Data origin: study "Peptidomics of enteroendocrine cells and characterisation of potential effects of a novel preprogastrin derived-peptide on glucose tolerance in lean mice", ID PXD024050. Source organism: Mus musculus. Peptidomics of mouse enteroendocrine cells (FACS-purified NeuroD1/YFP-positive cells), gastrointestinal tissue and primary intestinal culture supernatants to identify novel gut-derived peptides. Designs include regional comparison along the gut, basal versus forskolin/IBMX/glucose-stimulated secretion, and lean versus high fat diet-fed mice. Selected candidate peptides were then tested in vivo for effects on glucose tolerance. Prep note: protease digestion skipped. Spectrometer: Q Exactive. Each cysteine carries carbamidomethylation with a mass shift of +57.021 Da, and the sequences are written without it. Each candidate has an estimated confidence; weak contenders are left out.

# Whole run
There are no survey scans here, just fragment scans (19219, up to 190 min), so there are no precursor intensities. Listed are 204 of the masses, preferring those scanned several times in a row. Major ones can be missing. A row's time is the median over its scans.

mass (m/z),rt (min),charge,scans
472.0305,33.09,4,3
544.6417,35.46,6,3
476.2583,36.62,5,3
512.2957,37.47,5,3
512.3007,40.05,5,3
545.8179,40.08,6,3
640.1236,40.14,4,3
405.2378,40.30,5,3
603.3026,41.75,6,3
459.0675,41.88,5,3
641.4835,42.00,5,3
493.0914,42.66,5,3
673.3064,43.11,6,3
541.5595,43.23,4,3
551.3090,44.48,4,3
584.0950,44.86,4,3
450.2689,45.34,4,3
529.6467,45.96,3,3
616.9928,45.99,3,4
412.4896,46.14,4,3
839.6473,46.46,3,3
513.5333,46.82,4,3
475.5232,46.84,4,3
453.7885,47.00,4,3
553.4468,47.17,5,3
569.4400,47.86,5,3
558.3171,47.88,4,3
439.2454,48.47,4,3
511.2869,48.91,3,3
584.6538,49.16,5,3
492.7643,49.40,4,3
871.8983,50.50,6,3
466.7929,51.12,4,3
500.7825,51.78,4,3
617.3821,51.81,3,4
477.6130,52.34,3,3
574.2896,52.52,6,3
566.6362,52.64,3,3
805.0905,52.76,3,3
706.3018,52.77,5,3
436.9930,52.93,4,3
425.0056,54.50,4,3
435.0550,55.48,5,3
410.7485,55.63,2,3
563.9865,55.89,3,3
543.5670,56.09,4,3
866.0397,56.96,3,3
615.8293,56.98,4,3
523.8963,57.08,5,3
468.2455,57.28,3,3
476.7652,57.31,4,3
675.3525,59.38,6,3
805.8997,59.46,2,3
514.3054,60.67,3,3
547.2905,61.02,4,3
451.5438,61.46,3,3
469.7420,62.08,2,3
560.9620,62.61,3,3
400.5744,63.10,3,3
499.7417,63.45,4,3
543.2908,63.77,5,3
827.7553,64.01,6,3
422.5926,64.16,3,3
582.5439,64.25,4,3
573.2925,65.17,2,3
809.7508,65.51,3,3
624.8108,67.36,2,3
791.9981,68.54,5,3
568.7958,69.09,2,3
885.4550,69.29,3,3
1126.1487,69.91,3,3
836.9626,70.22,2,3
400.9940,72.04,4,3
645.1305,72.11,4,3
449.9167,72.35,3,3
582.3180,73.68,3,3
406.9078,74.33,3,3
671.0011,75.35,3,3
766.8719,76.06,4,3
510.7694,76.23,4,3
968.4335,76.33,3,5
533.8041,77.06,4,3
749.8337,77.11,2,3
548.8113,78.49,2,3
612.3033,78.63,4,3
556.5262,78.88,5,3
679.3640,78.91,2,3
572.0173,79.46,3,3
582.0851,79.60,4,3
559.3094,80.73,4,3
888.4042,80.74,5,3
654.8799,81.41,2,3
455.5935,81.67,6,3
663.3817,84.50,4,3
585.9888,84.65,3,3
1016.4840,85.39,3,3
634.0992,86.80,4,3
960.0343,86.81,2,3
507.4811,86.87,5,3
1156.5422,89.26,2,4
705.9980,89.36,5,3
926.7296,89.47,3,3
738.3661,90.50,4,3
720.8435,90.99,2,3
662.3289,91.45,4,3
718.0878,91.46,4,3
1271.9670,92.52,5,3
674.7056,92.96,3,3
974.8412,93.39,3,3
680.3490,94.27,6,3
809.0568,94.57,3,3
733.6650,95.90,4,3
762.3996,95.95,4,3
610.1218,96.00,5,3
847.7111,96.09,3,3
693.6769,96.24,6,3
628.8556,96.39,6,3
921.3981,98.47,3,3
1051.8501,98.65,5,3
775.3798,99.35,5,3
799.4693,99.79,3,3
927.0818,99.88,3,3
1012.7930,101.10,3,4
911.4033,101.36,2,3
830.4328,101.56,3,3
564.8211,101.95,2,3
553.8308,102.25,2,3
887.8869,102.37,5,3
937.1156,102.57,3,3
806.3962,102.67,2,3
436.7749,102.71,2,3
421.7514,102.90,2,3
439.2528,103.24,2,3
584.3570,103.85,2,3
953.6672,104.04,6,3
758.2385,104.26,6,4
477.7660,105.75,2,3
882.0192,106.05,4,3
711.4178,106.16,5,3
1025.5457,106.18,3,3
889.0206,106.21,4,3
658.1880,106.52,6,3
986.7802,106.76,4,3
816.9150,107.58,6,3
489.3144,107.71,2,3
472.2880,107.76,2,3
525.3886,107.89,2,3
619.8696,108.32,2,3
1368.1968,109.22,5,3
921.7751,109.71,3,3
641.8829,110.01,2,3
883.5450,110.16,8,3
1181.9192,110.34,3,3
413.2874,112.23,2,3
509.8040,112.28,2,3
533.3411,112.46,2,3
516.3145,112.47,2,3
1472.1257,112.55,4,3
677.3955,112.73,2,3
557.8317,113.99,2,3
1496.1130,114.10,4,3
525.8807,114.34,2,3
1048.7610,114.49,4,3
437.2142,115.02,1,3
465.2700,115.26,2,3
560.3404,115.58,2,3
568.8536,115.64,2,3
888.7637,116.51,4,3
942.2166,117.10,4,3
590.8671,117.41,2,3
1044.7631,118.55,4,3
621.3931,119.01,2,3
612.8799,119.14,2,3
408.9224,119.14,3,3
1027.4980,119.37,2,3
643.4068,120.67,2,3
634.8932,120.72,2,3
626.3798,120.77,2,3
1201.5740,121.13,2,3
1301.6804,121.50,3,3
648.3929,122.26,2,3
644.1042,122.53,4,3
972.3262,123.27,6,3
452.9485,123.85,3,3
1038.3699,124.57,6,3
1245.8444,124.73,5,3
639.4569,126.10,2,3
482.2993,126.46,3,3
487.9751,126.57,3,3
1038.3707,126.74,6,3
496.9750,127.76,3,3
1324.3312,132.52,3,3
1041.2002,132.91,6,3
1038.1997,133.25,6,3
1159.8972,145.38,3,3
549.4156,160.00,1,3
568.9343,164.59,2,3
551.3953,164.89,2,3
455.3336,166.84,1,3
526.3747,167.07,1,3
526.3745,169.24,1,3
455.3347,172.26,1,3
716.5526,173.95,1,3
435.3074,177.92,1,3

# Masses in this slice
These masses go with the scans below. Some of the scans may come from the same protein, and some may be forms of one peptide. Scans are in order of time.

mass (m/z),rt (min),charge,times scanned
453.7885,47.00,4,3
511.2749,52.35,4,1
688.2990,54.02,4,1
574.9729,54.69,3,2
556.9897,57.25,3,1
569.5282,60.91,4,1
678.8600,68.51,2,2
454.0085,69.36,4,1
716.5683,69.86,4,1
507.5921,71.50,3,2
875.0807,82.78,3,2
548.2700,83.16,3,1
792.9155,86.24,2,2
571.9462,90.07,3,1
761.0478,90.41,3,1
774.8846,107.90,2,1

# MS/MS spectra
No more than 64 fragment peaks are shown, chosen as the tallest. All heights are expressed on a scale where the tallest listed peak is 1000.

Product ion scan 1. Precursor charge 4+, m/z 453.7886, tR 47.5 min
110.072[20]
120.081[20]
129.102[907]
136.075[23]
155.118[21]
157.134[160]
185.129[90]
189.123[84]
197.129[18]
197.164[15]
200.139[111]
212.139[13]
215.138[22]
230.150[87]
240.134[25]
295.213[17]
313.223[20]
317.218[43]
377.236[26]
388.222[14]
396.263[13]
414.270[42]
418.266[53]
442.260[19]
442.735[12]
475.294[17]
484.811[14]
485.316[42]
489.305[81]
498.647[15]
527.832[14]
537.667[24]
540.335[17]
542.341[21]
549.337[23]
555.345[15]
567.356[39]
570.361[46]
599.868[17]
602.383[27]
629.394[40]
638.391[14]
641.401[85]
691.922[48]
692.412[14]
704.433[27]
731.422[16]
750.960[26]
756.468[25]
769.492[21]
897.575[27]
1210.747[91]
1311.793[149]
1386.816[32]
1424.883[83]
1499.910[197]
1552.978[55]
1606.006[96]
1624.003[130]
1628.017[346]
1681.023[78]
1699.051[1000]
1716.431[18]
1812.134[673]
Best match: IAKLEKAKAKELATKLG [99%]
From: Large ribosomal subunit protein eL8 (Rpl7a, P12970)
Annotation: a2 at 157.134, b2 at 185.129, y2 at 189.123, int AK at 200.139, int TK-H2O at 212.139, int TK at 230.150, b3-H2O at 295.213, b3 at 313.223, y3 at 317.218, y11+++ at 377.236, int LATK at 414.270, y4 at 418.266, y5 at 489.305, b5 at 555.345, y6 at 602.383, y12++ at 629.394, y7 at 731.422, b11 at 1210.747, y13 at 1386.816, y14 at 1499.910, b15-H2O at 1606.006, b15 at 1624.003, y15 at 1628.017, y16-H2O at 1681.023, y16 at 1699.051, p at 1812.134

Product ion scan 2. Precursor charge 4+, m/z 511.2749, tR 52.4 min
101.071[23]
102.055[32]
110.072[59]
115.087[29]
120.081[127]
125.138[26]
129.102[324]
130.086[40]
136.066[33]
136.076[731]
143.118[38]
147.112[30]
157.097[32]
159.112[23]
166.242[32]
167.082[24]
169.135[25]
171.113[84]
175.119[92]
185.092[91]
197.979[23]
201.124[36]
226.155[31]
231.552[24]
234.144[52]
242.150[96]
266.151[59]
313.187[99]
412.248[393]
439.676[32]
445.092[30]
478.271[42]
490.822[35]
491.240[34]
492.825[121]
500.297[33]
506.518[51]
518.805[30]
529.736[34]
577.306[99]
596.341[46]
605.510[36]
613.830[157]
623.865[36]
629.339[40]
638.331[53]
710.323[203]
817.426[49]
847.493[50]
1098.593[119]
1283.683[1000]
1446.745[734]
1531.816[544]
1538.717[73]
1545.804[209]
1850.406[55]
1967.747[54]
Best match: LGAAPSVYGGAGGHGTRISVSK [99%]
From: Keratin, type I cytoskeletal 20 (Krt20, Q9D312) (or a close relative)
Annotation: immonium H at 110.072, y1-H2O at 129.102, y1-NH3 at 130.086, immonium Y at 136.076, a2 at 143.118, y1 at 147.112, int PS-CO at 157.097, int PS-H2O at 167.082, b2 at 171.113, int PS at 185.092, int IS at 201.124, y2 at 234.144, b3 at 242.150, b4 at 313.187, y18+++ at 577.306, b7 at 596.341, y13++ at 613.830, y8 at 847.493, y11 at 1098.593, y14 at 1283.683, y15 at 1446.745, y16 at 1545.804

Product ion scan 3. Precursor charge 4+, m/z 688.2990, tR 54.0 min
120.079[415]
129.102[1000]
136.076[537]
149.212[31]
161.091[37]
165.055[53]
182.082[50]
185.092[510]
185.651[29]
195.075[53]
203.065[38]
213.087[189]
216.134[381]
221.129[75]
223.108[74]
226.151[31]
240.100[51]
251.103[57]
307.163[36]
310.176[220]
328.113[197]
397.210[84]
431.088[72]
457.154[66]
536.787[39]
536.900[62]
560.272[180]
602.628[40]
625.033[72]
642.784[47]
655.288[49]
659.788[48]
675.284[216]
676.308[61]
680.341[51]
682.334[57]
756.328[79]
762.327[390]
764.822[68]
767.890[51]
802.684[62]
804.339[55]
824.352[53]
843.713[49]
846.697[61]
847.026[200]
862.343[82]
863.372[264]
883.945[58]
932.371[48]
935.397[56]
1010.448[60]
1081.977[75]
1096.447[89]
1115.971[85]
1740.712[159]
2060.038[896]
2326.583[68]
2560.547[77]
Best match: DPDEMNEDKRHSQGTFTSDYSKY [99%]
From: Pro-glucagon (Gcg, P55095)
Annotation: immonium F at 120.079, immonium Y at 136.076, y1 at 182.082, a2 at 185.092, b2-H2O at 195.075, int SD at 203.065, b2 at 213.087, int SK at 216.134, int YS-CO at 223.108, int YS at 251.103, y2 at 310.176, b3 at 328.113, y3 at 397.210, b4 at 457.154, y4 at 560.272, b11-H2O++ at 675.284, y6 at 762.327, y21+++ at 846.697, b15-NH3++ at 862.343, y7 at 863.372, b16-H2O++ at 935.397, y8 at 1010.448, y18++ at 1081.977, b15 at 1740.712

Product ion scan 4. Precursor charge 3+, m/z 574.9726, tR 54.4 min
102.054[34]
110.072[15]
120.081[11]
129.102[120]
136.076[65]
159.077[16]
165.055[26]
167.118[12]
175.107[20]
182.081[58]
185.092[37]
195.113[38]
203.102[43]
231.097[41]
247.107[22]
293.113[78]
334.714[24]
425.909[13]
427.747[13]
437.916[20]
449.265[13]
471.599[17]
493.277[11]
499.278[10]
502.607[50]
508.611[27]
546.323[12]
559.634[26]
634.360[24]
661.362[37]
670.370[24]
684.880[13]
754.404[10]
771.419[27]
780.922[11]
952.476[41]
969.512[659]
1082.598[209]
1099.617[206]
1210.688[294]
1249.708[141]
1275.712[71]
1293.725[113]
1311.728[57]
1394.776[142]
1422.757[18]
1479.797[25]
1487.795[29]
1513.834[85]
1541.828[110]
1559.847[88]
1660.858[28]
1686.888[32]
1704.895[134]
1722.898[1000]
Best match: RRLLEGEDIKTTEY [99%]
From: Keratin, type I cytoskeletal 20 (Krt20, Q9D312) (or a close relative)
Annotation: immonium E at 102.054, immonium Y at 136.076, int TT-CO at 175.107, y1 at 182.081, int TT-H2O at 185.092, int TT at 203.102, int TE at 231.097, y2-H2O at 293.113, b5++ at 334.714, b7++ at 427.747, y6 at 754.404, b13++ at 771.419, b8-NH3 at 952.476, b8 at 969.512, b9 at 1082.598, b10 at 1210.688, b11-H2O at 1293.725, b11 at 1311.728, b12-H2O at 1394.776, a13 at 1513.834, b13 at 1541.828, p at 1722.898

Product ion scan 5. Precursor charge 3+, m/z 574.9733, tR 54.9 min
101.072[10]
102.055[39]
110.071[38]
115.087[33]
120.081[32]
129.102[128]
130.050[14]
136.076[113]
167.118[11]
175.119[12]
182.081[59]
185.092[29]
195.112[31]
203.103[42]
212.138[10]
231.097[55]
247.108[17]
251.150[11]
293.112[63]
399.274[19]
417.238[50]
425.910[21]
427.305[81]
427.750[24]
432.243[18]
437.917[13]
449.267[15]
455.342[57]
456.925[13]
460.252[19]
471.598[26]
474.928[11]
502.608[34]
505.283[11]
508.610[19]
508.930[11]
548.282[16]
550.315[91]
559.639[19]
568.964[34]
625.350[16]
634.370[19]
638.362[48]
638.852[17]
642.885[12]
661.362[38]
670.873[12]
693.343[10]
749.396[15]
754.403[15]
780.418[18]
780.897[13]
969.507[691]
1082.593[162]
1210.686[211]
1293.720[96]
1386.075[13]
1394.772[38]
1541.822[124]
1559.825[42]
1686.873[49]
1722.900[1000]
The same precursor as scan 4. Shared peaks include that scan's b7++, b8, b9, b10, b13, y1 and y6.
Best match: RRLLEGEDIKTTEY [90%]
From: Keratin, type I cytoskeletal 20 (Krt20, Q9D312) (or a close relative)
Annotation: immonium E at 102.055, immonium Y at 136.076, y1 at 182.081, int TT-H2O at 185.092, int TT at 203.103, int TE at 231.097, y2-H2O at 293.112, b7++ at 427.750, p-H2O+++ at 568.964, y6 at 754.403, b8 at 969.507, b9 at 1082.593, b10 at 1210.686, b11-H2O at 1293.720, b12-H2O at 1394.772, b13 at 1541.822, p at 1722.900

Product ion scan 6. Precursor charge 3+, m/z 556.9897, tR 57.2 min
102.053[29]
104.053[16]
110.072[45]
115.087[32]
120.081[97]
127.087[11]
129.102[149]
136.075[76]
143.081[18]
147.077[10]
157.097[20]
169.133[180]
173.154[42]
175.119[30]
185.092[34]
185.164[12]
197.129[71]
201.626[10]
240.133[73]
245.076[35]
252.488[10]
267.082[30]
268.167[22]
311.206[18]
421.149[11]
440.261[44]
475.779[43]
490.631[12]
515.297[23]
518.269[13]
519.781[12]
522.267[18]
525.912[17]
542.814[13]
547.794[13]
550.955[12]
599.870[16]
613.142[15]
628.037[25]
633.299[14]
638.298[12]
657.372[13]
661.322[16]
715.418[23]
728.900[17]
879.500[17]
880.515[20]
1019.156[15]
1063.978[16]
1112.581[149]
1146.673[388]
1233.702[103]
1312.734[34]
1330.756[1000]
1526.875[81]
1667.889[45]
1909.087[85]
Best match: AAPVPSPVAPAPVPSRR [99%]
From: Jupiter microtubule associated homolog 1 (Jpt1, P97825)
Annotation: a2 at 115.087, b2 at 143.081, int PS-CO at 157.097, int PV-CO at 169.133, y1 at 175.119, int PS at 185.092, int PV at 197.129, b3 at 240.133, int APV at 268.167, y8++ at 440.261, y9++ at 475.779, y13-NH3++ at 657.372, y14++ at 715.418, y11 at 1146.673, y12 at 1233.702, y13-H2O at 1312.734, y13 at 1330.756, y15 at 1526.875

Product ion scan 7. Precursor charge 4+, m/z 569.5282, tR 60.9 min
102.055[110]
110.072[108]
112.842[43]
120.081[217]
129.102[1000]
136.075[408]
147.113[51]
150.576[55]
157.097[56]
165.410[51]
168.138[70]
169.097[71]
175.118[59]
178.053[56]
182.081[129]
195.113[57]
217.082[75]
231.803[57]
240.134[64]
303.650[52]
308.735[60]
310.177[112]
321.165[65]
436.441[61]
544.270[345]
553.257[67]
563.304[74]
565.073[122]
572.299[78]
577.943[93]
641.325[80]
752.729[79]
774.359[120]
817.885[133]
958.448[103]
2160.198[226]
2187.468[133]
Best match: KTEQGPPSSEYIFERESKY [90%]
From: Ornithine aminotransferase, mitochondrial (Oat, P29758)
Annotation: immonium E at 102.055, immonium F at 120.081, immonium Y at 136.075, y1 at 182.081, y2 at 310.177, b6++ at 321.165, b5 at 544.270, y14+++ at 577.943, b6 at 641.325, y13++ at 817.885, y7 at 958.448

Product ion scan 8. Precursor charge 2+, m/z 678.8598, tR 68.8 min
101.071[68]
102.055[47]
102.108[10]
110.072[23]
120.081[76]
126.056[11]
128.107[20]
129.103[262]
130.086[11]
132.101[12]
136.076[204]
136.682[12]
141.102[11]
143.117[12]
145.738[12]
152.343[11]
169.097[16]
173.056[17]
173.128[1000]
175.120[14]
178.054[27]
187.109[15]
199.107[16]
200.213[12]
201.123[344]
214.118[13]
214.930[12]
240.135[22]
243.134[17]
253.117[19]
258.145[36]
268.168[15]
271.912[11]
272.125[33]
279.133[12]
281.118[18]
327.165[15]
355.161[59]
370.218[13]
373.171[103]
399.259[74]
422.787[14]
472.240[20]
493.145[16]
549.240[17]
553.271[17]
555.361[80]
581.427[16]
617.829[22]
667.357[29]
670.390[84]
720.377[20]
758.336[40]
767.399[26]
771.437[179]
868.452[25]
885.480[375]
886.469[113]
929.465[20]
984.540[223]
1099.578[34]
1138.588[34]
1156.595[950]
Best match: TVGDVNTDRPGLL [99%]
From: Acyl-CoA-binding protein (Dbi, P31786)
Annotation: y1 at 132.101, int GD at 173.056, a2 at 173.128, b2 at 201.123, int VN at 214.118, b3-H2O at 240.135, b3 at 258.145, int PGL at 268.168, int VGD at 272.125, b4-H2O at 355.161, b4 at 373.171, y4 at 399.259, b5 at 472.240, y5 at 555.361, y6 at 670.390, y7 at 771.437, y8-NH3 at 868.452, y8 at 885.480, y9 at 984.540, y10 at 1099.578, y11-H2O at 1138.588, y11 at 1156.595

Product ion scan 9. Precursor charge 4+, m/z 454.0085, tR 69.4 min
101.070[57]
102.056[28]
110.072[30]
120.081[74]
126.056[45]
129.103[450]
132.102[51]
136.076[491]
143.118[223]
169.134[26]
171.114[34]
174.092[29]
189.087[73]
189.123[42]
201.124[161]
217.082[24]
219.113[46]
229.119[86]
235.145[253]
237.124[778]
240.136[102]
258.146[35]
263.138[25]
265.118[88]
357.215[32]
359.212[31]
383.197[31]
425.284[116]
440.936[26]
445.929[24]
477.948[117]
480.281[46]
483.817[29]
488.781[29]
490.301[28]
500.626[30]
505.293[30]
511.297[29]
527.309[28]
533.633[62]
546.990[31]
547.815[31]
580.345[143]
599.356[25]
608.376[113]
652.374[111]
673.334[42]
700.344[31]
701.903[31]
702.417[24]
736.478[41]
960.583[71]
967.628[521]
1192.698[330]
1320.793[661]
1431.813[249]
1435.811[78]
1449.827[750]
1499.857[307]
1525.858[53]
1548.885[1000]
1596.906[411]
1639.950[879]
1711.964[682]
Best match: TYVEKVDELKKKYGI [99%]
From: Acyl-CoA-binding protein (Dbi, P31786)
Annotation: immonium E at 102.056, y1 at 132.102, immonium Y at 136.076, y2-H2O at 171.114, y2 at 189.123, int VE-CO at 201.124, int VE at 229.119, int YV-CO at 235.145, a2 at 237.124, int EK-H2O at 240.136, int EK at 258.146, int YV at 263.138, b2 at 265.118, int VEK at 357.215, y7++ at 425.284, y11+++ at 440.936, y4 at 480.281, y5 at 608.376, y11-NH3++ at 652.374, y6 at 736.478, y8-H2O at 960.583, y10 at 1192.698, y11 at 1320.793, y12-H2O at 1431.813, y12 at 1449.827, y13 at 1548.885, y14 at 1711.964

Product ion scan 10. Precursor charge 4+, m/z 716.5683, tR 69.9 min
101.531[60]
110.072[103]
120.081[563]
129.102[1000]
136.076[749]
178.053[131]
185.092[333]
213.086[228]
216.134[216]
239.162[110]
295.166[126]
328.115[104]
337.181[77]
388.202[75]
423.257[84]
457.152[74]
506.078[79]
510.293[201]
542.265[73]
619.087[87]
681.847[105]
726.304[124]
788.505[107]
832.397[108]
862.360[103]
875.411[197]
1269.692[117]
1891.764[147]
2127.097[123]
Compared with scan 3, this peptide measures about 113.08 Da heavier. Recurring here: scan 3's b2, b3 and b4. Moved by the same mass: that scan's y1 to 295.166 (y2 here), y2 to 423.257 (y3 here), y3 to 510.293 (y4 here), y6 to 875.411 (y7 here).
Best match: DPDEMNEDKRHSQGTFTSDYSKYL [90%]
From: Pro-glucagon (Gcg, P55095)
Annotation: immonium H at 110.072, immonium F at 120.081, immonium Y at 136.076, a2 at 185.092, b2 at 213.086, int SK at 216.134, y2 at 295.166, b3 at 328.115, y5++ at 337.181, y3 at 423.257, b4 at 457.152, y4 at 510.293, b15-NH3++ at 862.360, y7 at 875.411

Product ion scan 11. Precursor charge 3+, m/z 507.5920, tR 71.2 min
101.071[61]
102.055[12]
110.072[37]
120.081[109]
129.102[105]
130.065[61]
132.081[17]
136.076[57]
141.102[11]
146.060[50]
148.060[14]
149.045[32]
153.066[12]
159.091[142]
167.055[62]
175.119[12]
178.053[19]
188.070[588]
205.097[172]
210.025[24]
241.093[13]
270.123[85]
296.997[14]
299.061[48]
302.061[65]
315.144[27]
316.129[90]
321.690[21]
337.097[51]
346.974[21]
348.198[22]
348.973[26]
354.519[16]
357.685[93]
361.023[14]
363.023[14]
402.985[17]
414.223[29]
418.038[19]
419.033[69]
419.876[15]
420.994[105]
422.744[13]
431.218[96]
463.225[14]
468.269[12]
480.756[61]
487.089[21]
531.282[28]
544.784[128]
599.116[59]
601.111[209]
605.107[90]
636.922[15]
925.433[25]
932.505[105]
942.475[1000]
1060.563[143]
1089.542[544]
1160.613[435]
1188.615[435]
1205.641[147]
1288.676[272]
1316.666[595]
Best match: LDSRRAQDFVQW [99%]
From: Pro-glucagon (Gcg, P55095)
Annotation: immonium Q at 101.071, immonium F at 120.081, immonium W at 159.091, y1 at 205.097, y2-H2O at 315.144, y2-NH3 at 316.129, b7++ at 414.223, b8-NH3++ at 463.225, b8-NH3 at 925.433, b8 at 942.475, b9 at 1089.542, a10 at 1160.613, b10 at 1188.615, a11 at 1288.676, b11 at 1316.666

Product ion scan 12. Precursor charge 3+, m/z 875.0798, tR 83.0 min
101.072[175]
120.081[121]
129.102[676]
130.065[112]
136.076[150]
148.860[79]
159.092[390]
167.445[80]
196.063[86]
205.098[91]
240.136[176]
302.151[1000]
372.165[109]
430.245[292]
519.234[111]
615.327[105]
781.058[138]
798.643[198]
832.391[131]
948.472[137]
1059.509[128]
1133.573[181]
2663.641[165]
Best match: KNQSQGYNQWQQGQFWGQKPW [90%]
From: Heterogeneous nuclear ribonucleoprotein U (Hnrnpu, Q8VEK3)
Annotation: immonium Q at 101.072, immonium F at 120.081, immonium Y at 136.076, immonium W at 159.092, y1 at 205.098, y2 at 302.151, int WGQ at 372.165, y3 at 430.245, int GQFW at 519.234, y5 at 615.327, y7 at 948.472, y8-NH3 at 1059.509

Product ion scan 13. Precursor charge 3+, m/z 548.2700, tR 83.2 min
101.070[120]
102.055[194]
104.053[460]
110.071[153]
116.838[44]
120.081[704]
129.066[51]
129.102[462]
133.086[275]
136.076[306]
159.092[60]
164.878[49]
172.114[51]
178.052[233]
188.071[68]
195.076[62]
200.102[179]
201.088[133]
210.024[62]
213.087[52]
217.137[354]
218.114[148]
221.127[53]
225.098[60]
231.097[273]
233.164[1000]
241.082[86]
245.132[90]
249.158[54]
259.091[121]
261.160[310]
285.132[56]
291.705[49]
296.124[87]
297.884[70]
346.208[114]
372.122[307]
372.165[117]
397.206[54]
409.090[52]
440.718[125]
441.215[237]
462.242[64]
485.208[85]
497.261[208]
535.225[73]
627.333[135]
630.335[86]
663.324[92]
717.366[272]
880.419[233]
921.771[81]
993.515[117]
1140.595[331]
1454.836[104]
Best match: EEMLFIYSHFKQA [99%]
From: Acyl-CoA-binding protein (Dbi, P31786)
Annotation: immonium Q at 101.070, a1 at 102.055, immonium M at 104.053, immonium H at 110.071, immonium F at 120.081, immonium Y at 136.076, y2-H2O at 200.102, y2-NH3 at 201.088, int ML-CO at 217.137, y2 at 218.114, int SH at 225.098, a2 at 231.097, int LF-CO at 233.164, b2-H2O at 241.082, int ML at 245.132, b2 at 259.091, int LF at 261.160, int HF at 285.132, y3 at 346.208, b3-H2O at 372.122, int SHF at 372.165, y7++ at 440.718, y11+++ at 462.242, b4-H2O at 485.208, y8++ at 497.261, y10++ at 627.333, y5 at 630.335, y6 at 717.366, y8 at 993.515

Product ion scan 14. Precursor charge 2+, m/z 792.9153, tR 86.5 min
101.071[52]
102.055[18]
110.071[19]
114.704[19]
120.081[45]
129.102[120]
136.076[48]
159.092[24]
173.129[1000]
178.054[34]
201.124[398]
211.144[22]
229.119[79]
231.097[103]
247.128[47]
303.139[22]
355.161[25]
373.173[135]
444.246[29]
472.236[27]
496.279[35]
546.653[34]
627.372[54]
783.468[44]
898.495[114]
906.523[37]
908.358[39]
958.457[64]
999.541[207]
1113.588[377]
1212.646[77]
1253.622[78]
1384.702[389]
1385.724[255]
Against scan 8, the neutral mass is about 228.11 Da heavier. The peaks in common include scan 8's b2, b4 and b5. Shifted by that mass: that scan's y4 to 627.372 (y6 here), y5 to 783.468 (y7 here), y6 to 898.495 (y8 here), y7 to 999.541 (y9 here), y8 to 1113.588 (y10 here).
Best match: TVGDVNTDRPGLLDL [99%]
From: Acyl-CoA-binding protein (Dbi, P31786)
Annotation: a2 at 173.129, b2 at 201.124, y2-H2O at 229.119, y2 at 247.128, b4-H2O at 355.161, b4 at 373.173, a5 at 444.246, b5 at 472.236, int PGLLD at 496.279, y6 at 627.372, y7 at 783.468, y8 at 898.495, b9 at 958.457, y9 at 999.541, y10 at 1113.588, y11 at 1212.646, y13 at 1384.702

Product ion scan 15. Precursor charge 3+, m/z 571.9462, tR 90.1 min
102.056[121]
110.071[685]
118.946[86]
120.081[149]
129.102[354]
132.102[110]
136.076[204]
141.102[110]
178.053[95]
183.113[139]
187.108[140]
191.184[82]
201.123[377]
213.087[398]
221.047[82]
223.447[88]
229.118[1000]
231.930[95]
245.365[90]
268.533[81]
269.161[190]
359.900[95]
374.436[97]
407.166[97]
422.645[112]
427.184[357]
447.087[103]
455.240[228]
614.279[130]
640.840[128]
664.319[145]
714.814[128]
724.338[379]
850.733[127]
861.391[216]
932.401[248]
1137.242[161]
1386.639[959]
Best match: IDVPDVDVHGPDWHL [99%]
From: AHNAK nucleoprotein (Ahnak, E9Q616)
Annotation: immonium H at 110.071, y1 at 132.102, a2 at 201.123, int PD at 213.087, b2 at 229.118, y2 at 269.161, int HGPD at 407.166, int DVPD at 427.184, y3 at 455.240, y6 at 724.338, y7 at 861.391, y12 at 1386.639

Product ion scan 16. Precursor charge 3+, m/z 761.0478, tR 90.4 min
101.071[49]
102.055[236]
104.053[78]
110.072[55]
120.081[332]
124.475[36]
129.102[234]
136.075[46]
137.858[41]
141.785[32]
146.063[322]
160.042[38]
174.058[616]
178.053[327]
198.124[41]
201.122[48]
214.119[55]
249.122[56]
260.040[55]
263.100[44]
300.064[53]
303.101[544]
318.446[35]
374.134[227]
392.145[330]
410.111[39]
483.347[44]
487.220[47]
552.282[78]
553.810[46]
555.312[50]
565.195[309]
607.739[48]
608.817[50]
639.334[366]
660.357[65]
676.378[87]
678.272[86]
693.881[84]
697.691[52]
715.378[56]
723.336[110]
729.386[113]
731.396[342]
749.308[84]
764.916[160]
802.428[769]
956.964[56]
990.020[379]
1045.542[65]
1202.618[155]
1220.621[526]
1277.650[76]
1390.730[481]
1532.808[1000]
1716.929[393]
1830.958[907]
Best match: [Acetyl]-MEFDLAAALGPGSKKPEGAGHVG [99%]
From: RIKEN cDNA 2200002D01 gene (2200002D01Rik, Q9D809)
Annotation: immonium E at 102.055, immonium M at 104.053, immonium H at 110.072, immonium F at 120.081, a1 at 146.063, b1 at 174.058, int AAA at 214.119, y6++ at 249.122, int FD at 263.100, b2 at 303.101, int EFD-H2O at 374.134, int EFD at 392.145, b4 at 565.195, y14++ at 639.334, b5 at 678.272, y8 at 723.336, y16++ at 731.396, b6 at 749.308, y18++ at 802.428, b19++ at 956.964, y21++ at 990.020, y22-H2O++ at 1045.542, y13-H2O at 1202.618, y13 at 1220.621, y14 at 1277.650, y15 at 1390.730, y17 at 1532.808, y19 at 1716.929

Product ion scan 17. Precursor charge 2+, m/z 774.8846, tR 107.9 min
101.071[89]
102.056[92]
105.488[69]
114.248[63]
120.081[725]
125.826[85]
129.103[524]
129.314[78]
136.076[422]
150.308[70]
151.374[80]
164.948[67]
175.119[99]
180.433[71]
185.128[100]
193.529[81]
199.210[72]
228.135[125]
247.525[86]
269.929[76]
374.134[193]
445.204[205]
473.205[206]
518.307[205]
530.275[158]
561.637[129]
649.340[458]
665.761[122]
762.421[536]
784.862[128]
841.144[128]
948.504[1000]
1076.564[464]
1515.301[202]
Best match: [Gln->pyro-Glu]-QDFVQWLMNTKR [99%]
From: Pro-glucagon (Gcg, P55095)
Annotation: immonium Q at 101.071, immonium F at 120.081, y1 at 175.119, int VQ at 228.135, b3 at 374.134, a4 at 445.204, b4 at 473.205, y4 at 518.307, y8-NH3++ at 530.275, y5 at 649.340, y6 at 762.421, y7 at 948.504, y8 at 1076.564

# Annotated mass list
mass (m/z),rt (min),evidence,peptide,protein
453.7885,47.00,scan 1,IAKLEKAKAKELATKLG,Rpl7a
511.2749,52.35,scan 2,LGAAPSVYGGAGGHGTRISVSK,Krt20 (or a close relative)
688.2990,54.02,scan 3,DPDEMNEDKRHSQGTFTSDYSKY,Gcg
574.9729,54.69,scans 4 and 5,RRLLEGEDIKTTEY,Krt20 (or a close relative)
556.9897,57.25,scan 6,AAPVPSPVAPAPVPSRR,Jpt1
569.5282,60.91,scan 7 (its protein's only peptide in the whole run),KTEQGPPSSEYIFERESKY,Oat (rests on one peptide)
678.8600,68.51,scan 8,TVGDVNTDRPGLL,Dbi
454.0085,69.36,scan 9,TYVEKVDELKKKYGI,Dbi
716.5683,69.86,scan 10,DPDEMNEDKRHSQGTFTSDYSKYL,Gcg
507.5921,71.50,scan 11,LDSRRAQDFVQW,Gcg
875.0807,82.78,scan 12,KNQSQGYNQWQQGQFWGQKPW,Hnrnpu
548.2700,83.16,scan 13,EEMLFIYSHFKQA,Dbi
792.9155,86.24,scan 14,TVGDVNTDRPGLLDL,Dbi
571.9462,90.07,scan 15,IDVPDVDVHGPDWHL,Ahnak
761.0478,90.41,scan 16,[Acetyl]-MEFDLAAALGPGSKKPEGAGHVG,RIKEN cDNA 2200002D01 gene (Q9D809)
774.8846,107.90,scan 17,[Gln->pyro-Glu]-QDFVQWLMNTKR,Gcg

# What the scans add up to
- Scans 2, 4 and 5: 2 peptides of Keratin, type I cytoskeletal 20 (Krt20, Q9D312). These scans cover residues 36-57 and 378-391 of its 431 residues.
- Scans 3, 10, 11 and 17: 4 peptides of Pro-glucagon (Gcg, P55095). These scans cover residues 43-83 of its 180 residues.
- Scans 8, 9, 13 and 14: 4 peptides of Acyl-CoA-binding protein (Dbi, P31786). These scans cover residues 23-50 and 73-87 of its 87 residues.